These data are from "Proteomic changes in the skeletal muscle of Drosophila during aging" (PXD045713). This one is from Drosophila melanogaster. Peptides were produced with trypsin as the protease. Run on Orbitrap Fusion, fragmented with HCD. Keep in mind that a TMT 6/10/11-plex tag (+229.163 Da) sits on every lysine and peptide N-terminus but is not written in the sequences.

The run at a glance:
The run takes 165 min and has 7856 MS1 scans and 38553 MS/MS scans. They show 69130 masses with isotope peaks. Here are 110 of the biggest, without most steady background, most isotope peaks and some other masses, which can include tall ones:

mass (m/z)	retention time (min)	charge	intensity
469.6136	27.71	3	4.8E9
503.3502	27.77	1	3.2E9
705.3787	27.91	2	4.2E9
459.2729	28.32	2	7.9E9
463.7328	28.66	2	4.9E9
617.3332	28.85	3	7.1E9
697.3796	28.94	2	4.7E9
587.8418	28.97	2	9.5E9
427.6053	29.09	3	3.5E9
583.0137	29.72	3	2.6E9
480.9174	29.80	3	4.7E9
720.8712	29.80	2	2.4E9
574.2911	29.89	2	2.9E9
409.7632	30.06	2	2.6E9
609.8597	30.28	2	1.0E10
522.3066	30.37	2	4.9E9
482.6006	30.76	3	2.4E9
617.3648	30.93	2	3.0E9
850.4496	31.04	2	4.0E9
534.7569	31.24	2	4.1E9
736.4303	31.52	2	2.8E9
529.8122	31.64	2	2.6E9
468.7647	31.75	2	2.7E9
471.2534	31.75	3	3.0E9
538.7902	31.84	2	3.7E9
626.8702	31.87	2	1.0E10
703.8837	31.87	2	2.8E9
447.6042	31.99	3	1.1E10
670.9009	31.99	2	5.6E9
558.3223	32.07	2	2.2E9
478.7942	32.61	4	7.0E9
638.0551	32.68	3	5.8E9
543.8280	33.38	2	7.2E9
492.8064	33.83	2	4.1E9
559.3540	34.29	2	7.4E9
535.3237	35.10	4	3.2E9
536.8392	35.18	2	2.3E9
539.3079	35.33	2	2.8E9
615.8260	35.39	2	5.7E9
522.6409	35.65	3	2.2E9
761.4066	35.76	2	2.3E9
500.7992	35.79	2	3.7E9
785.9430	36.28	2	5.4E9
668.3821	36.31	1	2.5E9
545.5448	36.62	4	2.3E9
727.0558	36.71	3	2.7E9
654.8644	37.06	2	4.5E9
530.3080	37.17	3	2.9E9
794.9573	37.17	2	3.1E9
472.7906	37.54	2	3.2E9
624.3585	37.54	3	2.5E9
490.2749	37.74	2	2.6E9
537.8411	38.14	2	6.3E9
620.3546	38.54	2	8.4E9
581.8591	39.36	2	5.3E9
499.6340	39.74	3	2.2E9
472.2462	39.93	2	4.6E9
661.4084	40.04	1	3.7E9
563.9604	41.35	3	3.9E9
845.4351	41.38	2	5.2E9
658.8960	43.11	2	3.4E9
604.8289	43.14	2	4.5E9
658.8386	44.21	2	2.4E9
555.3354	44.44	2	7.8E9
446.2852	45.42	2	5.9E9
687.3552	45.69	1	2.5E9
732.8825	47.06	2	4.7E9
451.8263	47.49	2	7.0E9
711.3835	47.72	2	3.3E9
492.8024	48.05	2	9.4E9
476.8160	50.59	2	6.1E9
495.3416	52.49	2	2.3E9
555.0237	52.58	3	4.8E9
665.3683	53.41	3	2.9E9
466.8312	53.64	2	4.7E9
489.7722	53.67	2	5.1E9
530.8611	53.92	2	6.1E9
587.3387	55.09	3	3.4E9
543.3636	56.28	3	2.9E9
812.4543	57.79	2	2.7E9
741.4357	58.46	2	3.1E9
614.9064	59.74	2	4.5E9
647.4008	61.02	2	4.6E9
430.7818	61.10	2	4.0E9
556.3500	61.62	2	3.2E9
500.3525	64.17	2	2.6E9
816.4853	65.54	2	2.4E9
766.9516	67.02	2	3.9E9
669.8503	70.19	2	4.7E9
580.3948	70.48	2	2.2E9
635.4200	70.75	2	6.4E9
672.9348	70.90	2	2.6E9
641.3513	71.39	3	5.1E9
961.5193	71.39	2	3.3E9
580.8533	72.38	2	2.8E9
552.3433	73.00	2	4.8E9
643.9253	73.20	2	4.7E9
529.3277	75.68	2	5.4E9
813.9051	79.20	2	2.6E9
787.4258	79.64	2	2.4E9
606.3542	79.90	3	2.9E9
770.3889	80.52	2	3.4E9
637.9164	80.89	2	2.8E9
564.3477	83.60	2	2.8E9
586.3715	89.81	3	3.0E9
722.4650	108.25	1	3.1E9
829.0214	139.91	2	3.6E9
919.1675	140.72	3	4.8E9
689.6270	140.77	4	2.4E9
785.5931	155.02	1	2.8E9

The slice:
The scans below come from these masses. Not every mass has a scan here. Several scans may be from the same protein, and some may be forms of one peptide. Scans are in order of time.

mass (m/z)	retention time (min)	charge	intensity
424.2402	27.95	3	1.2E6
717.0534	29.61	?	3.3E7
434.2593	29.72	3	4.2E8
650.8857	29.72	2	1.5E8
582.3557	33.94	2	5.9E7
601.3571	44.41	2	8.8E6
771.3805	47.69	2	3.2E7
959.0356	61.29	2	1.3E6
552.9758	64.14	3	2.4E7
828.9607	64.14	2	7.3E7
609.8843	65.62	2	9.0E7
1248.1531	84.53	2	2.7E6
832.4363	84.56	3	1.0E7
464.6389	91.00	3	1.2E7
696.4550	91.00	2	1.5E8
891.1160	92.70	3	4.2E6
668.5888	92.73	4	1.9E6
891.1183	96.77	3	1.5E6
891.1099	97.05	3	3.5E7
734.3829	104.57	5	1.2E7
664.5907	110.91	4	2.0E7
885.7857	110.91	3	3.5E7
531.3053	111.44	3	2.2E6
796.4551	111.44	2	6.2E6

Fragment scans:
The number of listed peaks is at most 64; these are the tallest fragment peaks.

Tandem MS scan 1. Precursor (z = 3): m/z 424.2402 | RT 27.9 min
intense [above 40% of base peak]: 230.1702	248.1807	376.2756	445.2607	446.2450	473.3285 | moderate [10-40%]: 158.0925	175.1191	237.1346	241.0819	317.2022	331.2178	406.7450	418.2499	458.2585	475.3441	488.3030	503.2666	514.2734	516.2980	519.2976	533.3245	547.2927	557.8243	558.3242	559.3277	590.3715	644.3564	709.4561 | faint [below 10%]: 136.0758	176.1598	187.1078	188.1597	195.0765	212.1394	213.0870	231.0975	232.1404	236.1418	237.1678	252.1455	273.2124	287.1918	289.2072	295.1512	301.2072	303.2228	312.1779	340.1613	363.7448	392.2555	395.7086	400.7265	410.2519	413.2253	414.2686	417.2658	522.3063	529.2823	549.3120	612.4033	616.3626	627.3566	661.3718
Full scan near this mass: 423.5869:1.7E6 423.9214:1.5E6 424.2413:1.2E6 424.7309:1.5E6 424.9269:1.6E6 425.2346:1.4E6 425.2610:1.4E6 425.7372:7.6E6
First choice: TNAQLTTHR
Reliability: 99%
Lower-ranked matches: none
Source protein: LD05664p (Meics, O96395)
What each peak is: 175.1191 [y1] | 312.1779 [y2] | 413.2253 [y3] | 514.2734 [y4] | 627.3566 [y5] | 331.2178 [b1] | 445.2607 [b2] | 516.2980 [b3] | 644.3564 [b4] | 158.0925 [y1-NH3] | 295.1512 [y2-NH3] | 303.2228 [a1] | 417.2658 [a2] | 488.3030 [a3] | 616.3626 [a4] | 340.1613 [internal TTH] | 230.1702 [intact tag]

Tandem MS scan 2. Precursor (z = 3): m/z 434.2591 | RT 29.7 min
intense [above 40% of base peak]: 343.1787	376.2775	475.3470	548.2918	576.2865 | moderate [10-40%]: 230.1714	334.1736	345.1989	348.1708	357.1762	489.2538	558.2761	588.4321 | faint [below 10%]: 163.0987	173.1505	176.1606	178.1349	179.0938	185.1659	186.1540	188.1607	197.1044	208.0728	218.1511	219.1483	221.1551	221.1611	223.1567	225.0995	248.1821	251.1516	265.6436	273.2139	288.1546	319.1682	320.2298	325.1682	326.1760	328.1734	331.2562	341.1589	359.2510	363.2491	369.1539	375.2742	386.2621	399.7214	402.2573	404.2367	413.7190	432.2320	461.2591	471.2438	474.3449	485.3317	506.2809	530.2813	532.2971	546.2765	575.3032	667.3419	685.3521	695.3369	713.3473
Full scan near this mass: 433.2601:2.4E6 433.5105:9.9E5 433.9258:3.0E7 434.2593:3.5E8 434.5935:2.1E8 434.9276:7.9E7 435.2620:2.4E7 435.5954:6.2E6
First choice: DSGSHLVK
Reliability: 99%
Lower-ranked matches: none
Source protein: Filamin-A (cher, Q9VEN1)
What each peak is: 376.2775 [y1] | 475.3470 [y2] | 588.4321 [y3] | 363.2491 [y4^2] | 345.1989 [b1] | 432.2320 [b2] | 489.2538 [b3] | 576.2865 [b4] | 713.3473 [b5] | 357.1762 [b5^2] | 413.7190 [b6^2] | 359.2510 [y1-NH3] | 471.2438 [b3-H2O] | 558.2761 [b4-H2O] | 695.3369 [b5-H2O] | 348.1708 [b5-H2O^2] | 404.2367 [a2] | 461.2591 [a3] | 548.2918 [a4] | 685.3521 [a5] | 197.1044 [internal SH-CO] | 223.1567 [internal HL-CO] | 225.0995 [internal SH] | 251.1516 [internal HL] | 369.1539 [internal SGSH] | 230.1714 [intact tag]

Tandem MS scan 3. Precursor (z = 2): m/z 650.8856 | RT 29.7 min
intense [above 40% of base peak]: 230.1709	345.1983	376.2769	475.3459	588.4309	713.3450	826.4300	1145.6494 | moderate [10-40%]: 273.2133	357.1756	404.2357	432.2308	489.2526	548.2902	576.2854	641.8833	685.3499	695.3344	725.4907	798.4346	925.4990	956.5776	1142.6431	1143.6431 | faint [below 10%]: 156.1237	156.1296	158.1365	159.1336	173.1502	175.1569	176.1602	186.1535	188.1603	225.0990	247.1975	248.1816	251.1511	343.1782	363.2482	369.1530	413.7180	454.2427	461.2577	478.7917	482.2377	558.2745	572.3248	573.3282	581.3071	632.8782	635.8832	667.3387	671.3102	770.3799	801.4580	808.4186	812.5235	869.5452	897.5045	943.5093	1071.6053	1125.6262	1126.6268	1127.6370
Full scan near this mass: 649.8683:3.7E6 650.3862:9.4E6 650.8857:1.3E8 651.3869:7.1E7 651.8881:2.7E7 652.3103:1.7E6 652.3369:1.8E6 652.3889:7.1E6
Same neutral mass as scan 2, at another charge and at about the same time. The peaks in common include that scan's b4, b5, b5^2, b6^2, y1, y2, y3 and y4^2.
First choice: DSGSHLVK
Reliability: 99%
Lower-ranked matches: none
Source protein: Filamin-A (cher, Q9VEN1)
What each peak is: 376.2769 [y1] | 475.3459 [y2] | 588.4309 [y3] | 725.4907 [y4] | 363.2482 [y4^2] | 812.5235 [y5] | 869.5452 [y6] | 956.5776 [y7] | 478.7917 [y7^2] | 345.1983 [b1] | 432.2308 [b2] | 489.2526 [b3] | 576.2854 [b4] | 713.3450 [b5] | 357.1756 [b5^2] | 826.4300 [b6] | 413.7180 [b6^2] | 925.4990 [b7] | 558.2745 [b4-H2O] | 695.3344 [b5-H2O] | 808.4186 [b6-H2O] | 454.2427 [b7-H2O^2] | 404.2357 [a2] | 461.2577 [a3] | 548.2902 [a4] | 685.3499 [a5] | 798.4346 [a6] | 897.5045 [a7] | 641.8833 [prec-H2O^2] | 225.0990 [internal SH] | 251.1511 [internal HL] | 369.1530 [internal SGSH] | 230.1709 [intact tag]

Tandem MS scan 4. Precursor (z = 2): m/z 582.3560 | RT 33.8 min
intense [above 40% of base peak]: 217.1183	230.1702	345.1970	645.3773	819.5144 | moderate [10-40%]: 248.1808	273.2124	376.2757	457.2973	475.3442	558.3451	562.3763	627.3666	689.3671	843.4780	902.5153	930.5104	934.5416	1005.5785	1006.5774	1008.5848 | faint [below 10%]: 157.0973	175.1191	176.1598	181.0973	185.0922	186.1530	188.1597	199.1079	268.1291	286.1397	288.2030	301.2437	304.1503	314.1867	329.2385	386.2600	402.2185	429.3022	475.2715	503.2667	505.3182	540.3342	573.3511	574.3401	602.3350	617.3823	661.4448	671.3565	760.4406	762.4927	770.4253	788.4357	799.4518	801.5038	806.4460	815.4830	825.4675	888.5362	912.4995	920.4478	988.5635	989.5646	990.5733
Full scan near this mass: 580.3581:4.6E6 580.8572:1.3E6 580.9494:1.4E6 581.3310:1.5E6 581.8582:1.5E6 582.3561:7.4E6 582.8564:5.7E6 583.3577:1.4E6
First choice: DGTVSVK
Reliability: 99%
Lower-ranked matches: none
Source protein: Filamin-A (cher, Q9VEN1)
What each peak is: 376.2757 [y1] | 475.3442 [y2] | 562.3763 [y3] | 661.4448 [y4] | 762.4927 [y5] | 819.5144 [y6] | 345.1970 [b1] | 402.2185 [b2] | 503.2667 [b3] | 602.3350 [b4] | 689.3671 [b5] | 788.4357 [b6] | 801.5038 [y6-H2O] | 671.3565 [b5-H2O] | 770.4253 [b6-H2O] | 475.2715 [a3] | 574.3401 [a4] | 760.4406 [a6] | 573.3511 [prec-H2O^2] | 230.1702 [intact tag]

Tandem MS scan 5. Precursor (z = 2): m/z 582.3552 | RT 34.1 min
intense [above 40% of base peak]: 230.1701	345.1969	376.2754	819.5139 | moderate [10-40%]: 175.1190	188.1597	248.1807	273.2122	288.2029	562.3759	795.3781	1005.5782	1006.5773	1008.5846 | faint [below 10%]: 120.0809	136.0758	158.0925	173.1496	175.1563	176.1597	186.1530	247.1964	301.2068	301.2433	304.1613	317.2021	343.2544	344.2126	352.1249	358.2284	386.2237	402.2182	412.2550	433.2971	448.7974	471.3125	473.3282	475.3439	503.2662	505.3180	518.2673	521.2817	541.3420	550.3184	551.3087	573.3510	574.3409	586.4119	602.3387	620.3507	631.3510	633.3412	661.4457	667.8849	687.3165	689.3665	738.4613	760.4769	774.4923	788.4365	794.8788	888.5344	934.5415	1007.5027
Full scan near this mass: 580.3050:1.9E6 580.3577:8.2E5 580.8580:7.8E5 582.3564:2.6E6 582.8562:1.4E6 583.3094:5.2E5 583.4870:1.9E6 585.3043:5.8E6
The same precursor as scan 4 and at about the same time. Recurring here: that scan's b4, b5, b6, y1, y2, y3, y4 and y6.
First choice: DGTVSVK
Reliability: 99%
Lower-ranked matches: none
Source protein: Filamin-A (cher, Q9VEN1)
What each peak is: 376.2754 [y1] | 475.3439 [y2] | 562.3759 [y3] | 661.4457 [y4] | 819.5139 [y6] | 345.1969 [b1] | 402.2182 [b2] | 503.2662 [b3] | 602.3387 [b4] | 689.3665 [b5] | 788.4365 [b6] | 317.2021 [a1] | 574.3409 [a4] | 573.3510 [prec-H2O^2] | 230.1701 [intact tag]

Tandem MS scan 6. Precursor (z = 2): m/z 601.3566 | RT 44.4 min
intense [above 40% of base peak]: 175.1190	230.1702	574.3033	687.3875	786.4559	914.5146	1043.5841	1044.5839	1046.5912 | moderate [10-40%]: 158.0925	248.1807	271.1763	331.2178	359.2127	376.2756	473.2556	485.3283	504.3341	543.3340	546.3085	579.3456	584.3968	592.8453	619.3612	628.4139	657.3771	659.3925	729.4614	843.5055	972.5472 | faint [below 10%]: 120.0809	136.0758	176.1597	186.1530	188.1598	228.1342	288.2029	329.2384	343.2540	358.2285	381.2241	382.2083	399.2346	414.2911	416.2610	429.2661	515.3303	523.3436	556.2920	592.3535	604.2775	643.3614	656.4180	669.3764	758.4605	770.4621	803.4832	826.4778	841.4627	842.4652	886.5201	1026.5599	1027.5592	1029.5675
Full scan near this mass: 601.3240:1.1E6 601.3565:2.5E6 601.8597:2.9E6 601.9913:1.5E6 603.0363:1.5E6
First choice: ENTIVQLR
Reliability: 99%
Lower-ranked matches: none
Source protein: RE58741p (CG3532, Q32KE8)
What each peak is: 175.1190 [y1] | 288.2029 [y2] | 416.2610 [y3] | 515.3303 [y4] | 628.4139 [y5] | 729.4614 [y6] | 843.5055 [y7] | 359.2127 [b1] | 473.2556 [b2] | 574.3033 [b3] | 687.3875 [b4] | 786.4559 [b5] | 914.5146 [b6] | 158.0925 [y1-NH3] | 271.1763 [y2-NH3] | 399.2346 [y3-NH3] | 826.4778 [y7-NH3] | 556.2920 [b3-H2O] | 669.3764 [b4-H2O] | 331.2178 [a1] | 546.3085 [a3] | 659.3925 [a4] | 758.4605 [a5] | 886.5201 [a6] | 592.3535 [prec-H2O^2] | 592.8453 [prec-NH3^2] | 228.1342 [internal VQ] | 230.1702 [intact tag]
Likely interfering peptide: VVDINYDHDQK/3 at m/z 601.99, with 376.2756 [y1] | 504.3341 [y2] | 543.3340 [b3] | 619.3612 [y3] | 656.4180 [b4] | 770.4621 [b5]

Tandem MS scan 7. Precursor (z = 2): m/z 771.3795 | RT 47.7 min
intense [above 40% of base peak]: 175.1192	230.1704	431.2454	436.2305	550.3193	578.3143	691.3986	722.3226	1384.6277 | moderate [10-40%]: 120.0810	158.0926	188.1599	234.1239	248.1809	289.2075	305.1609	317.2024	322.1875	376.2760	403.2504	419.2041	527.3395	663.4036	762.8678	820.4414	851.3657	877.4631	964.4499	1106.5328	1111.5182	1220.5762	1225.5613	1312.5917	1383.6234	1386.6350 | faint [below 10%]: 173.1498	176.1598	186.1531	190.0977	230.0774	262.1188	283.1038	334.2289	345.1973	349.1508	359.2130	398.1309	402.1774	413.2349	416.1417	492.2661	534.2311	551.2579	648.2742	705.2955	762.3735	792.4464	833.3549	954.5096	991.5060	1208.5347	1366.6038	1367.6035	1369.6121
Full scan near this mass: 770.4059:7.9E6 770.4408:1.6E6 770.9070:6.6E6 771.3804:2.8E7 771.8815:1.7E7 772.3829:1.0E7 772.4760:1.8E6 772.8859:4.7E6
First choice: SNFIEGNDNFR
Reliability: 99%
Lower-ranked matches: none
Source protein: IP16222p1 (CG5792-RD, G4LU74)
What each peak is: 175.1192 [y1] | 322.1875 [y2] | 436.2305 [y3] | 551.2579 [y4] | 722.3226 [y6] | 851.3657 [y7] | 964.4499 [y8] | 1111.5182 [y9] | 1225.5613 [y10] | 317.2024 [b1] | 431.2454 [b2] | 578.3143 [b3] | 691.3986 [b4] | 820.4414 [b5] | 877.4631 [b6] | 991.5060 [b7] | 1106.5328 [b8] | 1220.5762 [b9] | 158.0926 [y1-NH3] | 305.1609 [y2-NH3] | 419.2041 [y3-NH3] | 534.2311 [y4-NH3] | 648.2742 [y5-NH3] | 705.2955 [y6-NH3] | 833.3549 [y7-H2O] | 1208.5347 [y10-NH3] | 413.2349 [b2-H2O] | 289.2075 [a1] | 403.2504 [a2] | 550.3193 [a3] | 663.4036 [a4] | 792.4464 [a5] | 762.3735 [prec-H2O^2] | 762.8678 [prec-NH3^2] | 230.0774 [internal ND] | 234.1239 [internal NF-CO] | 262.1188 [internal NF] | 416.1417 [internal EGND] | 120.0810 [Imm-F] | 230.1704 [intact tag]

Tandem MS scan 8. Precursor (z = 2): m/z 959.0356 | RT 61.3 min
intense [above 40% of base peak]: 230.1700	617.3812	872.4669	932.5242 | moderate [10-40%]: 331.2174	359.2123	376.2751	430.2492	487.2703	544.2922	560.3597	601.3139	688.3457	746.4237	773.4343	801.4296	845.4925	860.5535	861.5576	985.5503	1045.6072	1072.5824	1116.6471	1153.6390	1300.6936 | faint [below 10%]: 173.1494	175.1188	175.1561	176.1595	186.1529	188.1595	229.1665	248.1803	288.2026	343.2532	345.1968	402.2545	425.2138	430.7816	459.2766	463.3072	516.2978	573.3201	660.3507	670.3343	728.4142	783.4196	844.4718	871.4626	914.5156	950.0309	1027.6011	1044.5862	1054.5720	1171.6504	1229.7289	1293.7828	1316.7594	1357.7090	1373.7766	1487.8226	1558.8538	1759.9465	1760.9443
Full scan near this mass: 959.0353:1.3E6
First choice: EAGGGSLAISVEGPSK
Reliability: 99%
Lower-ranked matches: none
Source protein: Filamin-A (cher, Q9VEN1)
What each peak is: 376.2751 [y1] | 463.3072 [y2] | 560.3597 [y3] | 617.3812 [y4] | 746.4237 [y5] | 845.4925 [y6] | 932.5242 [y7] | 1045.6072 [y8] | 1116.6471 [y9] | 1229.7289 [y10] | 1316.7594 [y11] | 1373.7766 [y12] | 1487.8226 [y14] | 1558.8538 [y15] | 359.2123 [b1] | 430.2492 [b2] | 487.2703 [b3] | 544.2922 [b4] | 601.3139 [b5] | 688.3457 [b6] | 801.4296 [b7] | 872.4669 [b8] | 985.5503 [b9] | 1072.5824 [b10] | 1171.6504 [b11] | 1300.6936 [b12] | 1357.7090 [b13] | 728.4142 [y5-H2O] | 914.5156 [y7-H2O] | 1027.6011 [y8-H2O] | 670.3343 [b6-H2O] | 783.4196 [b7-H2O] | 1054.5720 [b10-H2O] | 1153.6390 [b11-H2O] | 331.2174 [a1] | 402.2545 [a2] | 459.2766 [a3] | 516.2978 [a4] | 573.3201 [a5] | 660.3507 [a6] | 773.4343 [a7] | 844.4718 [a8] | 1044.5862 [a10] | 950.0309 [prec-H2O^2] | 230.1700 [intact tag]

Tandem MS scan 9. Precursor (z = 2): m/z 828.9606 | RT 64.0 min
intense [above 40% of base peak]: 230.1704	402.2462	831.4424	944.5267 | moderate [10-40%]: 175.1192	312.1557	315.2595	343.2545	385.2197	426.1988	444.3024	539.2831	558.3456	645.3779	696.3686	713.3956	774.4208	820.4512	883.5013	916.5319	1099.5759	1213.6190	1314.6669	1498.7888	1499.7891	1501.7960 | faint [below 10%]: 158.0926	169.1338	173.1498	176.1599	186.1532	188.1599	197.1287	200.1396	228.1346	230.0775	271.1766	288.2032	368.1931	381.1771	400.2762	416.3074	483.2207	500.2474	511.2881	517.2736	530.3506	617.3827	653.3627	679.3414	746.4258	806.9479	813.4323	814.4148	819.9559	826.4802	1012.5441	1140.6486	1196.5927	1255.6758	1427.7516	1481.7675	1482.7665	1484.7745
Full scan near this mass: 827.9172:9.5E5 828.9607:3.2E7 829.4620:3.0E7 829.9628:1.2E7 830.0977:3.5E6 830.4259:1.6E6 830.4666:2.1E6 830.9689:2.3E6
First choice: LTNSEGIPVDNLR
Reliability: 99%
Lower-ranked matches: none
Source protein: Filamin-A (cher, Q9VEN1)
What each peak is: 175.1192 [y1] | 288.2032 [y2] | 402.2462 [y3] | 517.2736 [y4] | 713.3956 [y6] | 826.4802 [y7] | 883.5013 [y8] | 1012.5441 [y9] | 1099.5759 [y10] | 1213.6190 [y11] | 1314.6669 [y12] | 343.2545 [b1] | 444.3024 [b2] | 558.3456 [b3] | 645.3779 [b4] | 774.4208 [b5] | 831.4424 [b6] | 944.5267 [b7] | 1140.6486 [b9] | 1255.6758 [b10] | 158.0926 [y1-NH3] | 271.1766 [y2-NH3] | 385.2197 [y3-NH3] | 500.2474 [y4-NH3] | 696.3686 [y6-NH3] | 1196.5927 [y11-NH3] | 813.4323 [b6-H2O] | 814.4148 [b6-NH3] | 315.2595 [a1] | 416.3074 [a2] | 530.3506 [a3] | 617.3827 [a4] | 746.4258 [a5] | 916.5319 [a7] | 819.9559 [prec-H2O^2] | 820.4512 [prec-NH3^2] | 169.1338 [internal PV-CO] | 197.1287 [internal PV] | 200.1396 [internal NL-CO] | 228.1346 [internal NL] | 230.0775 [internal DN] | 312.1557 [internal PVD] | 426.1988 [internal PVDN] | 539.2831 [internal PVDNL] | 230.1704 [intact tag]

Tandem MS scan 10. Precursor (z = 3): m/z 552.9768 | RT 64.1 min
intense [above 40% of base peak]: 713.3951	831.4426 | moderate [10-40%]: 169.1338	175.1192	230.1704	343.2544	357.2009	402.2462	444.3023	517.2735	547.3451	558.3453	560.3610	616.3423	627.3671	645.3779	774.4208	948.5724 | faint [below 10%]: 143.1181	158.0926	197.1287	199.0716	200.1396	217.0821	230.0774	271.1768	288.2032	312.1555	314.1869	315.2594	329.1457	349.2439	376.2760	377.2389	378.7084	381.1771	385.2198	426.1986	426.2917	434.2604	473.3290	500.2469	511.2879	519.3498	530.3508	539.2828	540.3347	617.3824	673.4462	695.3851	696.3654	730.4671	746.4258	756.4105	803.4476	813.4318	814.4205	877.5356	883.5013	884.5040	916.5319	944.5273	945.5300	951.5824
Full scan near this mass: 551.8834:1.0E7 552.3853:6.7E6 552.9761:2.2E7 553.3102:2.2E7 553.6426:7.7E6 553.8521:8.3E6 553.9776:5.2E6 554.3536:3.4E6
The same neutral mass as scan 9, in a different charge state and at about the same time. The peaks in common include scan 9's b6, b7, y1, y2, y3, y4, y6 and y8.
First choice: LTNSEGIPVDNLR
Reliability: 99%
Lower-ranked matches: none
Source protein: Filamin-A (cher, Q9VEN1)
What each peak is: 175.1192 [y1] | 288.2032 [y2] | 402.2462 [y3] | 517.2735 [y4] | 616.3423 [y5] | 713.3951 [y6] | 357.2009 [y6^2] | 883.5013 [y8] | 343.2544 [b1] | 444.3023 [b2] | 558.3453 [b3] | 645.3779 [b4] | 774.4208 [b5] | 831.4426 [b6] | 944.5273 [b7] | 158.0926 [y1-NH3] | 271.1768 [y2-NH3] | 385.2198 [y3-NH3] | 500.2469 [y4-NH3] | 695.3851 [y6-H2O] | 696.3654 [y6-NH3] | 426.2917 [b2-H2O] | 540.3347 [b3-H2O] | 627.3671 [b4-H2O] | 756.4105 [b5-H2O] | 813.4318 [b6-H2O] | 814.4205 [b6-NH3] | 315.2594 [a1] | 530.3508 [a3] | 617.3824 [a4] | 746.4258 [a5] | 803.4476 [a6] | 916.5319 [a7] | 169.1338 [internal PV-CO] | 197.1287 [internal PV] | 199.0716 [internal SE-H2O] | 217.0821 [internal SE] | 230.0774 [internal DN] | 312.1555 [internal PVD] | 329.1457 [internal VDN] | 426.1986 [internal PVDN] | 539.2828 [internal PVDNL] | 230.1704 [intact tag] | 884.5040 [y8 iso1] | 945.5300 [b7 iso1]

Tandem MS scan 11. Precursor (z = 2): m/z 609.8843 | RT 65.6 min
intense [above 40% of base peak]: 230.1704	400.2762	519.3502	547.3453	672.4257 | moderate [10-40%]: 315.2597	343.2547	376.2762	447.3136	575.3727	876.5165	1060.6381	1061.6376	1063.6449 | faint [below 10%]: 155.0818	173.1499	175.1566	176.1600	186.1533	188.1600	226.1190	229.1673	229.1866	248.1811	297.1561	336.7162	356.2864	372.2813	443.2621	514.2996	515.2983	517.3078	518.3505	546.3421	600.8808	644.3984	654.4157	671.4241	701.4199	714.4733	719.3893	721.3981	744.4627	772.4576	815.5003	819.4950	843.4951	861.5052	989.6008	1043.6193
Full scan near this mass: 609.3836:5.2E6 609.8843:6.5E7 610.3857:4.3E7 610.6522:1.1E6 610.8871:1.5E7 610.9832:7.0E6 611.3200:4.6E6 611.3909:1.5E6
First choice: LGFPGAAK
Reliability: 99%
Lower-ranked matches: none
Source protein: propanoyl-CoA C-acyltransferase (Dmel\CG17597, Q9VJ44)
What each peak is: 376.2762 [y1] | 447.3136 [y2] | 518.3505 [y3] | 575.3727 [y4] | 672.4257 [y5] | 336.7162 [y5^2] | 819.4950 [y6] | 876.5165 [y7] | 343.2547 [b1] | 400.2762 [b2] | 547.3453 [b3] | 644.3984 [b4] | 701.4199 [b5] | 772.4576 [b6] | 843.4951 [b7] | 315.2597 [a1] | 372.2813 [a2] | 519.3502 [a3] | 744.4627 [a6] | 815.5003 [a7] | 600.8808 [prec-H2O^2] | 155.0818 [internal PG] | 226.1190 [internal PGA] | 297.1561 [internal PGAA] | 230.1704 [intact tag]

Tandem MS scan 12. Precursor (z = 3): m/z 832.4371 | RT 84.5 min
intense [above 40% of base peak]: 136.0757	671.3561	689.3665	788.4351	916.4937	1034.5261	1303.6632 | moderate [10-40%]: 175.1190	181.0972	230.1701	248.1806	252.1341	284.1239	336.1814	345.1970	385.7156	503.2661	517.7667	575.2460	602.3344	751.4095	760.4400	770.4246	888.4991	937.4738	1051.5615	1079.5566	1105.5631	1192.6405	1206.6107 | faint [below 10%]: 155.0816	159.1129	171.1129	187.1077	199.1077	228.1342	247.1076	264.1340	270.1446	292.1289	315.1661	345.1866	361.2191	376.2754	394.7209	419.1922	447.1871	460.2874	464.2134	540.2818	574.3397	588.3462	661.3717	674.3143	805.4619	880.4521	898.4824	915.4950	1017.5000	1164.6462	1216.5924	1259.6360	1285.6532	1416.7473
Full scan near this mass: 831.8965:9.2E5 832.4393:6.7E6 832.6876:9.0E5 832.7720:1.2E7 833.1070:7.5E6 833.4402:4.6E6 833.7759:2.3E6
First choice: DGTVSVQYLPTAPGEYQVSVR
Reliability: 99%
Lower-ranked matches: none
Source protein: Filamin-A (cher, Q9VEN1)
What each peak is: 175.1190 [y1] | 361.2191 [y3] | 460.2874 [y4] | 588.3462 [y5] | 751.4095 [y6] | 880.4521 [y7] | 937.4738 [y8] | 1034.5261 [y9] | 517.7667 [y9^2] | 1105.5631 [y10] | 1206.6107 [y11] | 1303.6632 [y12] | 1416.7473 [y13] | 345.1970 [b1] | 503.2661 [b3] | 602.3344 [b4] | 689.3665 [b5] | 788.4351 [b6] | 916.4937 [b7] | 1079.5566 [b8] | 1192.6405 [b9] | 1017.5000 [y9-NH3] | 1285.6532 [y12-H2O] | 671.3561 [b5-H2O] | 770.4246 [b6-H2O] | 898.4824 [b7-H2O] | 574.3397 [a4] | 661.3717 [a5] | 760.4400 [a6] | 888.4991 [a7] | 1051.5615 [a8] | 1164.6462 [a9] | 155.0816 [internal PG] | 159.1129 [internal VS-CO] | 171.1129 [internal PT-CO] | 181.0972 [internal PT-H2O] | 187.1077 [internal VS] | 199.1077 [internal PT] | 228.1342 [internal VQ] | 252.1341 [internal PTA-H2O] | 264.1340 [internal QY-CO] | 270.1446 [internal PTA] | 284.1239 [internal PGE] | 292.1289 [internal QY] | 315.1661 [internal SVQ] | 447.1871 [internal PGEY] | 575.2460 [internal PGEYQ] | 674.3143 [internal PGEYQV] | 136.0757 [Imm-Y] | 230.1701 [intact tag]

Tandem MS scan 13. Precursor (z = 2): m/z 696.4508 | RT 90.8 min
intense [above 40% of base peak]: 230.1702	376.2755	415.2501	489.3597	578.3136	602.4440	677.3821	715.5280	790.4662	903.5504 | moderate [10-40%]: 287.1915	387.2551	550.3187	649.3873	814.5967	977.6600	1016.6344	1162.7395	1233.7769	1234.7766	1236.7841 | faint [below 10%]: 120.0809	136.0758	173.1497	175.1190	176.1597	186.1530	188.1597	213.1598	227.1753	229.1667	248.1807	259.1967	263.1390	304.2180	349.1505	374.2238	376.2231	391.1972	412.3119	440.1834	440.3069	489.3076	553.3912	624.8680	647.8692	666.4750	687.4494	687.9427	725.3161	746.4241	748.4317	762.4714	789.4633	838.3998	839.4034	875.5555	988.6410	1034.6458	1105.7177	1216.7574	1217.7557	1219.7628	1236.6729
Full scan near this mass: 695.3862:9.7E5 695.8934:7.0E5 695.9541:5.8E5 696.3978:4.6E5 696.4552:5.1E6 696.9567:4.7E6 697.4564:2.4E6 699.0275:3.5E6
First choice: GQYVLLIK
Reliability: 90%
Lower-ranked matches: none
Source protein: Filamin-A (cher, Q9VEN1)
What each peak is: 376.2755 [y1] | 489.3597 [y2] | 602.4440 [y3] | 715.5280 [y4] | 814.5967 [y5] | 977.6600 [y6] | 1105.7177 [y7] | 287.1915 [b1] | 415.2501 [b2] | 578.3136 [b3] | 677.3821 [b4] | 790.4662 [b5] | 903.5504 [b6] | 1016.6344 [b7] | 259.1967 [a1] | 387.2551 [a2] | 550.3187 [a3] | 649.3873 [a4] | 762.4714 [a5] | 875.5555 [a6] | 988.6410 [a7] | 687.4494 [prec-H2O^2] | 687.9427 [prec-NH3^2] | 213.1598 [internal VL] | 227.1753 [internal LL] | 263.1390 [internal YV] | 376.2231 [internal YVL] | 391.1972 [internal QYV] | 489.3076 [internal YVLL] | 136.0758 [Imm-Y] | 230.1702 [intact tag]

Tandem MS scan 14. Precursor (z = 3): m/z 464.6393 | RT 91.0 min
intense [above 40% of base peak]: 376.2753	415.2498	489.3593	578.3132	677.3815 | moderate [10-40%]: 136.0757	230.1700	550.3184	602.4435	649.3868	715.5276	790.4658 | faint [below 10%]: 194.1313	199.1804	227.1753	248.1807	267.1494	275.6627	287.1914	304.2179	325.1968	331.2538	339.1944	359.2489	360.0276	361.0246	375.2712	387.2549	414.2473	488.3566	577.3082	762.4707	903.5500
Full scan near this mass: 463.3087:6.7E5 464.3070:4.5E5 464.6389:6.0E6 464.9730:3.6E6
The same neutral mass as scan 13, at another charge and at about the same time. Shared peaks include scan 13's b3, b4, b5, b6, y1, y2, y3 and y4.
First choice: GQYVLLIK
Reliability: 99%
Lower-ranked matches: none
Source protein: Filamin-A (cher, Q9VEN1)
What each peak is: 376.2753 [y1] | 489.3593 [y2] | 602.4435 [y3] | 715.5276 [y4] | 287.1914 [b1] | 415.2498 [b2] | 578.3132 [b3] | 677.3815 [b4] | 790.4658 [b5] | 903.5500 [b6] | 359.2489 [y1-NH3] | 387.2549 [a2] | 550.3184 [a3] | 649.3868 [a4] | 762.4707 [a5] | 199.1804 [internal LL-CO] | 227.1753 [internal LL] | 136.0757 [Imm-Y] | 230.1700 [intact tag]

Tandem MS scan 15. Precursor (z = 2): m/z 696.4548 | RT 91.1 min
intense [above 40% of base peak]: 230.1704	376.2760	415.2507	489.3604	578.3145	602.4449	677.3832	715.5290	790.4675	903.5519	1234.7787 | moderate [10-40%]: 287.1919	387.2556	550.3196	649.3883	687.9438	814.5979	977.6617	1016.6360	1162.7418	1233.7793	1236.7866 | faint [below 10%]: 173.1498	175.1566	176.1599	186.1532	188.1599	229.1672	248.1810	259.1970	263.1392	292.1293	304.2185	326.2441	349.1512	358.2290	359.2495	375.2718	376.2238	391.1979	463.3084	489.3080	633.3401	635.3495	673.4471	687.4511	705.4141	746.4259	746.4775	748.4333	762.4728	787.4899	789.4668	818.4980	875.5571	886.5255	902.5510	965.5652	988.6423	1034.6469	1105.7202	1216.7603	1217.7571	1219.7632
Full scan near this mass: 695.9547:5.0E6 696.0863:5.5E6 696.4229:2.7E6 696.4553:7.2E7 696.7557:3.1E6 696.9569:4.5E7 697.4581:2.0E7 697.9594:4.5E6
The same neutral mass as scan 14, in a different charge state and at about the same time. Recurring here: scan 14's b3, b4, b5, b6, y1, y2, y3 and y4.
First choice: GQYVLLIK
Reliability: 99%
Lower-ranked matches: none
Source protein: Filamin-A (cher, Q9VEN1)
What each peak is: 376.2760 [y1] | 489.3604 [y2] | 602.4449 [y3] | 715.5290 [y4] | 814.5979 [y5] | 977.6617 [y6] | 1105.7202 [y7] | 287.1919 [b1] | 415.2507 [b2] | 578.3145 [b3] | 677.3832 [b4] | 790.4675 [b5] | 903.5519 [b6] | 1016.6360 [b7] | 359.2495 [y1-NH3] | 886.5255 [b6-NH3] | 259.1970 [a1] | 387.2556 [a2] | 550.3196 [a3] | 649.3883 [a4] | 762.4728 [a5] | 875.5571 [a6] | 988.6423 [a7] | 687.4511 [prec-H2O^2] | 687.9438 [prec-NH3^2] | 263.1392 [internal YV] | 292.1293 [internal QY] | 326.2441 [internal VLL] | 376.2238 [internal YVL] | 391.1979 [internal QYV] | 489.3080 [internal YVLL] | 230.1704 [intact tag]

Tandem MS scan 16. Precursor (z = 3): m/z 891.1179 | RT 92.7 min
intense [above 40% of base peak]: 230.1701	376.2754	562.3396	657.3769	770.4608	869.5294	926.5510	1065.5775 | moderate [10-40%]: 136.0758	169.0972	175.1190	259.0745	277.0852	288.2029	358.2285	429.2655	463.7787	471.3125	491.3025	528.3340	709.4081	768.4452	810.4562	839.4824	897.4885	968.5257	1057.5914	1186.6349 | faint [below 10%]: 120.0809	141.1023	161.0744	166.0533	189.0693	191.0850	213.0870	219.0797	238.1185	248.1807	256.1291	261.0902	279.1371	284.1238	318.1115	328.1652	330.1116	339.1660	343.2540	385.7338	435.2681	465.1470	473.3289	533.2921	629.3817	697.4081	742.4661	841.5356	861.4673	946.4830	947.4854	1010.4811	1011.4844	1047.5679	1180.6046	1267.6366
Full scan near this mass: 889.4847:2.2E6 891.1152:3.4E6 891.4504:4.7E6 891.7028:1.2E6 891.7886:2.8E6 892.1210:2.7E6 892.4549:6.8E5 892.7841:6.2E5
First choice: QAVEIVGMEM(ox)ASDPASTFADK
Reliability: 99%
Lower-ranked matches: none
Source protein: propanoyl-CoA C-acyltransferase (Dmel\CG17597, Q9VJ44)
What each peak is: 376.2754 [y1] | 491.3025 [y2] | 562.3396 [y3] | 709.4081 [y4] | 810.4562 [y5] | 897.4885 [y6] | 968.5257 [y7] | 1065.5775 [y8] | 533.2921 [y8^2] | 1180.6046 [y9] | 1267.6366 [y10] | 358.2285 [b1] | 429.2655 [b2] | 528.3340 [b3] | 657.3769 [b4] | 770.4608 [b5] | 869.5294 [b6] | 926.5510 [b7] | 1057.5914 [b8] | 1186.6349 [b9] | 1047.5679 [y8-H2O] | 629.3817 [a4] | 742.4661 [a5] | 841.5356 [a6] | 141.1023 [internal PA-CO] | 161.0744 [internal GM-CO] | 169.0972 [internal PA] | 189.0693 [internal GM] | 191.0850 [internal M(ox)A-CO] | 213.0870 [internal DP] | 219.0797 [internal M(ox)A] | 238.1185 [internal PAS-H2O] | 256.1291 [internal PAS] | 259.0745 [internal EM(ox)-H2O] | 261.0902 [internal ME] | 277.0852 [internal EM(ox)] | 284.1238 [internal DPA] | 318.1115 [internal GME] | 465.1470 [internal GMEM(ox)] | 120.0809 [Imm-F] | 230.1701 [intact tag]

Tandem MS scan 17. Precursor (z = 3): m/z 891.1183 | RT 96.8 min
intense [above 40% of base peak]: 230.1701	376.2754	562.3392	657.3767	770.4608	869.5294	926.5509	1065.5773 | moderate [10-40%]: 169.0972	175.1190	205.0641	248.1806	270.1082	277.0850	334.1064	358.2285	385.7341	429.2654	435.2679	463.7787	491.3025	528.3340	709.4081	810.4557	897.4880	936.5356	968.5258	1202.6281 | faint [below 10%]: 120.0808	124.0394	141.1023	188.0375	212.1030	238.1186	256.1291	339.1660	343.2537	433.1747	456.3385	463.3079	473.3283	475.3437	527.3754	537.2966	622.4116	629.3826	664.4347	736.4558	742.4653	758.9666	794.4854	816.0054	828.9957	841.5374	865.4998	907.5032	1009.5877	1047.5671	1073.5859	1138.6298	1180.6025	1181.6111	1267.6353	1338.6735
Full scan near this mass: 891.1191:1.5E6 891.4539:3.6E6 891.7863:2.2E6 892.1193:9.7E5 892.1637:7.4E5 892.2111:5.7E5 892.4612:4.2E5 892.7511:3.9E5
Same precursor as scan 16, but 4 min later. A modification may sit on another residue here, which would move the fragments between the two sites. The peaks in common include that scan's y3, y4, y5, y6, y7, y8, y9 and y10.
First choice: QAVEIVGM(ox)EMASDPASTFADK
Reliability: 99%
Lower-ranked matches: none
Source protein: propanoyl-CoA C-acyltransferase (Dmel\CG17597, Q9VJ44)
What each peak is: 376.2754 [y1] | 491.3025 [y2] | 562.3392 [y3] | 709.4081 [y4] | 810.4557 [y5] | 897.4880 [y6] | 968.5258 [y7] | 1065.5773 [y8] | 1180.6025 [y9] | 1267.6353 [y10] | 1338.6735 [y11] | 358.2285 [b1] | 429.2654 [b2] | 528.3340 [b3] | 657.3767 [b4] | 770.4608 [b5] | 869.5294 [b6] | 926.5509 [b7] | 1073.5859 [b8] | 1202.6281 [b9] | 1047.5671 [y8-H2O] | 1009.5877 [b8-CH4SO] | 1138.6298 [b9-CH4SO] | 629.3826 [a4] | 742.4653 [a5] | 841.5374 [a6] | 141.1023 [internal PA-CO] | 169.0972 [internal PA] | 205.0641 [internal GM(ox)] | 238.1186 [internal PAS-H2O] | 256.1291 [internal PAS] | 277.0850 [internal M(ox)E] | 334.1064 [internal GM(ox)E] | 433.1747 [internal VGM(ox)E] | 120.0808 [Imm-F] | 230.1701 [intact tag] | 1181.6111 [y9 iso1]

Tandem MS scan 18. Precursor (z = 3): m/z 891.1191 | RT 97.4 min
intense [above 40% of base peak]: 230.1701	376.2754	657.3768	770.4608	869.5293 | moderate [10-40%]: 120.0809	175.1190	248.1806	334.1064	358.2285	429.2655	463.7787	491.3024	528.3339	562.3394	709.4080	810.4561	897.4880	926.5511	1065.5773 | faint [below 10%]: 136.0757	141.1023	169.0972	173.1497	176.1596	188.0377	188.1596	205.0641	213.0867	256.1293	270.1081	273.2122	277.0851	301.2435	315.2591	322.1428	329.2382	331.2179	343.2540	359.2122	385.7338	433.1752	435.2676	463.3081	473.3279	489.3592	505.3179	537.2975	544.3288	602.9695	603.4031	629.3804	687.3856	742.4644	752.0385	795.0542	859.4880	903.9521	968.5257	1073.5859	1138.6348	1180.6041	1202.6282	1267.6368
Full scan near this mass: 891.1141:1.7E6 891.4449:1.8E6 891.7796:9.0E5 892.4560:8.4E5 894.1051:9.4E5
Same precursor as scan 17. Recurring here: that scan's y3, y4, y5, y6, y7, y8, y9 and y10.
First choice: QAVEIVGM(ox)EMASDPASTFADK
Reliability: 99%
Lower-ranked matches: none
Source protein: propanoyl-CoA C-acyltransferase (Dmel\CG17597, Q9VJ44)
What each peak is: 376.2754 [y1] | 491.3024 [y2] | 562.3394 [y3] | 709.4080 [y4] | 810.4561 [y5] | 897.4880 [y6] | 968.5257 [y7] | 1065.5773 [y8] | 1180.6041 [y9] | 1267.6368 [y10] | 358.2285 [b1] | 429.2655 [b2] | 528.3339 [b3] | 657.3768 [b4] | 770.4608 [b5] | 869.5293 [b6] | 926.5511 [b7] | 1073.5859 [b8] | 1202.6282 [b9] | 544.3288 [y3-H2O] | 1138.6348 [b9-CH4SO] | 629.3804 [a4] | 742.4644 [a5] | 141.1023 [internal PA-CO] | 169.0972 [internal PA] | 205.0641 [internal GM(ox)] | 213.0867 [internal DP] | 256.1293 [internal PAS] | 277.0851 [internal M(ox)E] | 334.1064 [internal GM(ox)E] | 433.1752 [internal VGM(ox)E] | 120.0809 [Imm-F] | 230.1701 [intact tag]

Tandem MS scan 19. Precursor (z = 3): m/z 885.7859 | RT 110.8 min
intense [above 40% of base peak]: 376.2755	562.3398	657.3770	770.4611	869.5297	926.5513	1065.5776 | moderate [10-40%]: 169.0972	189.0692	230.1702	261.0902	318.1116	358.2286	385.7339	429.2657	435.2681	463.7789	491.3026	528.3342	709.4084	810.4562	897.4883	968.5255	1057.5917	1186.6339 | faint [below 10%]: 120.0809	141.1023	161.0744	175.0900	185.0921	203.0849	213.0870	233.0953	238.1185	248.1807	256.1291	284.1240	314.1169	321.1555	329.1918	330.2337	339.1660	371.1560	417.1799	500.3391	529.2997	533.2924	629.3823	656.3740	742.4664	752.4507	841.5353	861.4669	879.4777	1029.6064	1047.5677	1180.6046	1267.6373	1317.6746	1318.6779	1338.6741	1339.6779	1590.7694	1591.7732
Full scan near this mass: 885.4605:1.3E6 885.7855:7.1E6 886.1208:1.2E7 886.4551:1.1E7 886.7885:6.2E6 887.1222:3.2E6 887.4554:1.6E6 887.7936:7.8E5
Against scan 16, the neutral mass is about 16.00 Da lighter. Recurring here: that scan's y4, y5, y6, y7, y8, y8^2, y9 and y10.
First choice: QAVEIVGMEMASDPASTFADK
Reliability: 99%
Lower-ranked matches: none
Source protein: propanoyl-CoA C-acyltransferase (Dmel\CG17597, Q9VJ44)
What each peak is: 376.2755 [y1] | 491.3026 [y2] | 562.3398 [y3] | 709.4084 [y4] | 810.4562 [y5] | 897.4883 [y6] | 968.5255 [y7] | 1065.5776 [y8] | 533.2924 [y8^2] | 1180.6046 [y9] | 1267.6373 [y10] | 1338.6741 [y11] | 358.2286 [b1] | 429.2657 [b2] | 528.3342 [b3] | 657.3770 [b4] | 770.4611 [b5] | 869.5297 [b6] | 926.5513 [b7] | 1057.5917 [b8] | 1186.6339 [b9] | 1317.6746 [b10] | 1590.7694 [b13] | 879.4777 [y6-H2O] | 1047.5677 [y8-H2O] | 752.4507 [b5-H2O] | 330.2337 [a1] | 500.3391 [a3] | 629.3823 [a4] | 742.4664 [a5] | 841.5353 [a6] | 141.1023 [internal PA-CO] | 161.0744 [internal GM-CO] | 169.0972 [internal PA] | 175.0900 [internal MA-CO] | 185.0921 [internal DP-CO] | 189.0692 [internal GM] | 203.0849 [internal MA] | 213.0870 [internal DP] | 233.0953 [internal ME-CO] | 238.1185 [internal PAS-H2O] | 256.1291 [internal PAS] | 261.0902 [internal ME] | 284.1240 [internal DPA] | 318.1116 [internal GME] | 371.1560 [internal ASDP] | 417.1799 [internal VGME] | 120.0809 [Imm-F] | 230.1702 [intact tag] | 1318.6779 [b10 iso1] | 1339.6779 [y11 iso1] | 1591.7732 [b13 iso1]

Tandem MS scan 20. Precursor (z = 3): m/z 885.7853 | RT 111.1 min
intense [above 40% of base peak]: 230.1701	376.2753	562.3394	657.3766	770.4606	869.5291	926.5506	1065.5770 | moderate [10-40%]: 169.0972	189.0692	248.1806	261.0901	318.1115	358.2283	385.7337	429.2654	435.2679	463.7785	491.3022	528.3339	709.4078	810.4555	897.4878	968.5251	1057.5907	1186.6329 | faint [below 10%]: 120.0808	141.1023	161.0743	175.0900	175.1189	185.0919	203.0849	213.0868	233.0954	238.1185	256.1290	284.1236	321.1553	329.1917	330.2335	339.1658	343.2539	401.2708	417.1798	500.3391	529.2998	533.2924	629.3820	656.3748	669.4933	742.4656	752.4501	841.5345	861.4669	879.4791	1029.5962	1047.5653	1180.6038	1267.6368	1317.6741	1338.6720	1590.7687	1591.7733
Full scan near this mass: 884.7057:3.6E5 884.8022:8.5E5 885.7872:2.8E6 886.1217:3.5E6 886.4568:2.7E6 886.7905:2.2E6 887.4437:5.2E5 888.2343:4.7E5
The same precursor as scan 19 and at about the same time. Recurring here: scan 19's y5, y6, y7, y8, y8^2, y9, y10 and y11.
First choice: QAVEIVGMEMASDPASTFADK
Reliability: 99%
Lower-ranked matches: none
Source protein: propanoyl-CoA C-acyltransferase (Dmel\CG17597, Q9VJ44)
What each peak is: 376.2753 [y1] | 491.3022 [y2] | 562.3394 [y3] | 709.4078 [y4] | 810.4555 [y5] | 897.4878 [y6] | 968.5251 [y7] | 1065.5770 [y8] | 533.2924 [y8^2] | 1180.6038 [y9] | 1267.6368 [y10] | 1338.6720 [y11] | 358.2283 [b1] | 429.2654 [b2] | 528.3339 [b3] | 657.3766 [b4] | 770.4606 [b5] | 869.5291 [b6] | 926.5506 [b7] | 1057.5907 [b8] | 1186.6329 [b9] | 1317.6741 [b10] | 1590.7687 [b13] | 879.4791 [y6-H2O] | 1047.5653 [y8-H2O] | 752.4501 [b5-H2O] | 330.2335 [a1] | 401.2708 [a2] | 500.3391 [a3] | 629.3820 [a4] | 742.4656 [a5] | 841.5345 [a6] | 1029.5962 [a8] | 141.1023 [internal PA-CO] | 161.0743 [internal GM-CO] | 169.0972 [internal PA] | 175.0900 [internal MA-CO] | 185.0919 [internal DP-CO] | 189.0692 [internal GM] | 203.0849 [internal MA] | 213.0868 [internal DP] | 233.0954 [internal ME-CO] | 238.1185 [internal PAS-H2O] | 256.1290 [internal PAS] | 261.0901 [internal ME] | 284.1236 [internal DPA] | 318.1115 [internal GME] | 417.1798 [internal VGME] | 120.0808 [Imm-F] | 230.1701 [intact tag] | 1591.7733 [b13 iso1]

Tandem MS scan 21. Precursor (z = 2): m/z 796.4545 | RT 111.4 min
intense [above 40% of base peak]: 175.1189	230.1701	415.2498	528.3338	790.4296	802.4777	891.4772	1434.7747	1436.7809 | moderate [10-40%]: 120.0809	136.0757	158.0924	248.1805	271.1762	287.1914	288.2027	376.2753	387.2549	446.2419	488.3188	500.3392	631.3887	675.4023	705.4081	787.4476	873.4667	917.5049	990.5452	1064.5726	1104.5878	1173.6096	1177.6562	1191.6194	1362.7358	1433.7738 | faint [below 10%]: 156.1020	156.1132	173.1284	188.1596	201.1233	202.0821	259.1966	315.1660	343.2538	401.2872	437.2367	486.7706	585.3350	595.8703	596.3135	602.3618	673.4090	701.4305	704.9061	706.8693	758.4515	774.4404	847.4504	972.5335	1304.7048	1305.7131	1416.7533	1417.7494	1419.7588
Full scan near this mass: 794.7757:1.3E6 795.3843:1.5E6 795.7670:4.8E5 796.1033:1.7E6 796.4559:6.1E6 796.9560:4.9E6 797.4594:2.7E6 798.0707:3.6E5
First choice: GQIFDTVNSLLR
Reliability: 99%
Lower-ranked matches: none
Source protein: Transcription elongation factor SPT6 (Spt6, Q9W420)
What each peak is: 175.1189 [y1] | 288.2027 [y2] | 401.2872 [y3] | 488.3188 [y4] | 602.3618 [y5] | 701.4305 [y6] | 802.4777 [y7] | 917.5049 [y8] | 1064.5726 [y9] | 1177.6562 [y10] | 1305.7131 [y11] | 287.1914 [b1] | 415.2498 [b2] | 528.3338 [b3] | 675.4023 [b4] | 790.4296 [b5] | 891.4772 [b6] | 990.5452 [b7] | 1104.5878 [b8] | 1191.6194 [b9] | 1304.7048 [b10] | 158.0924 [y1-NH3] | 271.1762 [y2-NH3] | 585.3350 [y5-NH3] | 873.4667 [b6-H2O] | 972.5335 [b7-H2O] | 1173.6096 [b9-H2O] | 259.1966 [a1] | 387.2549 [a2] | 500.3392 [a3] | 787.4476 [prec-H2O^2] | 173.1284 [internal TV-CO] | 201.1233 [internal TV] | 202.0821 [internal NS] | 315.1660 [internal TVN] | 120.0809 [Imm-F] | 230.1701 [intact tag]

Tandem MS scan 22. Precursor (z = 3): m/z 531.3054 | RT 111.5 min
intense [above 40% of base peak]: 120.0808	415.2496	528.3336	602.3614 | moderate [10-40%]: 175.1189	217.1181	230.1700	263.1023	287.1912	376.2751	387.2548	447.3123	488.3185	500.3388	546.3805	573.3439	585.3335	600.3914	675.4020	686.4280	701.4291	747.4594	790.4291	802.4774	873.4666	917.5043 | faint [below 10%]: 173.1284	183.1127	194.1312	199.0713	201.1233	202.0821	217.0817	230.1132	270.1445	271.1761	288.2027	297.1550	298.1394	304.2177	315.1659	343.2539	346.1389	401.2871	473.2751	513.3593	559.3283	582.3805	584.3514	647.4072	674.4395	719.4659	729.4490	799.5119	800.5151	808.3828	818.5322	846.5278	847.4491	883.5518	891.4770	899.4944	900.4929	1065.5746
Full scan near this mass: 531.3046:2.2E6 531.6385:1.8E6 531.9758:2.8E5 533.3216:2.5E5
Same neutral mass as scan 21, at another charge and at about the same time. The peaks in common include scan 21's y1, y2, y3, y4, y5, y6, y7 and y8.
First choice: GQIFDTVNSLLR
Reliability: 99%
Lower-ranked matches: none
Source protein: Transcription elongation factor SPT6 (Spt6, Q9W420)
What each peak is: 175.1189 [y1] | 288.2027 [y2] | 401.2871 [y3] | 488.3185 [y4] | 602.3614 [y5] | 701.4291 [y6] | 802.4774 [y7] | 917.5043 [y8] | 287.1912 [b1] | 415.2496 [b2] | 528.3336 [b3] | 675.4020 [b4] | 790.4291 [b5] | 891.4770 [b6] | 271.1761 [y2-NH3] | 584.3514 [y5-H2O] | 585.3335 [y5-NH3] | 899.4944 [y8-H2O] | 873.4666 [b6-H2O] | 387.2548 [a2] | 500.3388 [a3] | 647.4072 [a4] | 173.1284 [internal TV-CO] | 183.1127 [internal TV-H2O] | 199.0713 [internal DT-H2O] | 201.1233 [internal TV] | 202.0821 [internal NS] | 217.0817 [internal DT] | 263.1023 [internal FD] | 297.1550 [internal TVN-H2O] | 315.1659 [internal TVN] | 120.0808 [Imm-F] | 230.1700 [intact tag]

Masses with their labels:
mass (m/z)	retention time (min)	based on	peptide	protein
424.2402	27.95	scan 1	TNAQLTTHR	Meics
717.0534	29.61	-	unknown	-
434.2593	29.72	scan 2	DSGSHLVK	cher
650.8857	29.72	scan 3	DSGSHLVK	cher
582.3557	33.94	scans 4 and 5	DGTVSVK	cher
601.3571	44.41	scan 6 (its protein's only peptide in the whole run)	ENTIVQLR	RE58741p (Q32KE8) (rests on one peptide)
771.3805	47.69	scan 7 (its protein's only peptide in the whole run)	SNFIEGNDNFR	IP16222p1 (G4LU74) (rests on one peptide)
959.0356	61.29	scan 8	EAGGGSLAISVEGPSK	cher
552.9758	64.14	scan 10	LTNSEGIPVDNLR	cher
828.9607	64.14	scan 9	LTNSEGIPVDNLR	cher
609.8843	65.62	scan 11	LGFPGAAK	propanoyl-CoA C-acyltransferase (Q9VJ44)
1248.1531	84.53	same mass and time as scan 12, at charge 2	DGTVSVQYLPTAPGEYQVSVR	cher
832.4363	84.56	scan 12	DGTVSVQYLPTAPGEYQVSVR	cher
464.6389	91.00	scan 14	GQYVLLIK	cher
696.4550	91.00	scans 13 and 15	GQYVLLIK	cher
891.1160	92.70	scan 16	QAVEIVGMEM(ox)ASDPASTFADK	propanoyl-CoA C-acyltransferase (Q9VJ44)
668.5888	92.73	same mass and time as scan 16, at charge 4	QAVEIVGMEM(ox)ASDPASTFADK	propanoyl-CoA C-acyltransferase (Q9VJ44)
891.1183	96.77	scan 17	QAVEIVGM(ox)EMASDPASTFADK	propanoyl-CoA C-acyltransferase (Q9VJ44)
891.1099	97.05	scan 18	QAVEIVGM(ox)EMASDPASTFADK	propanoyl-CoA C-acyltransferase (Q9VJ44)
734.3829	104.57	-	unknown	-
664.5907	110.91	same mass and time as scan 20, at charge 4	QAVEIVGMEMASDPASTFADK	propanoyl-CoA C-acyltransferase (Q9VJ44)
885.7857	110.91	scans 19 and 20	QAVEIVGMEMASDPASTFADK	propanoyl-CoA C-acyltransferase (Q9VJ44)
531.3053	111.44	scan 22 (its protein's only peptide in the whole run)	GQIFDTVNSLLR	Spt6 (rests on one peptide)
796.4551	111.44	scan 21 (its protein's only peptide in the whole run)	GQIFDTVNSLLR	Spt6 (rests on one peptide)

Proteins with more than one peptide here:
- Scans 2, 3, 4, 5, 8, 9, 10, 12, 13, 14 and 15: 6 peptides of Filamin-A (cher, Q9VEN1). These scans cover residues 1067-1079, 1388-1394, 1480-1500, 1801-1808, 1831-1846 and 2188-2195 of its 2210 residues.
- Scans 11, 16, 17, 18, 19 and 20: 2 peptides of propanoyl-CoA C-acyltransferase (Dmel\CG17597, Q9VJ44). These scans cover residues 242-262 and 397-404 of its 407 residues.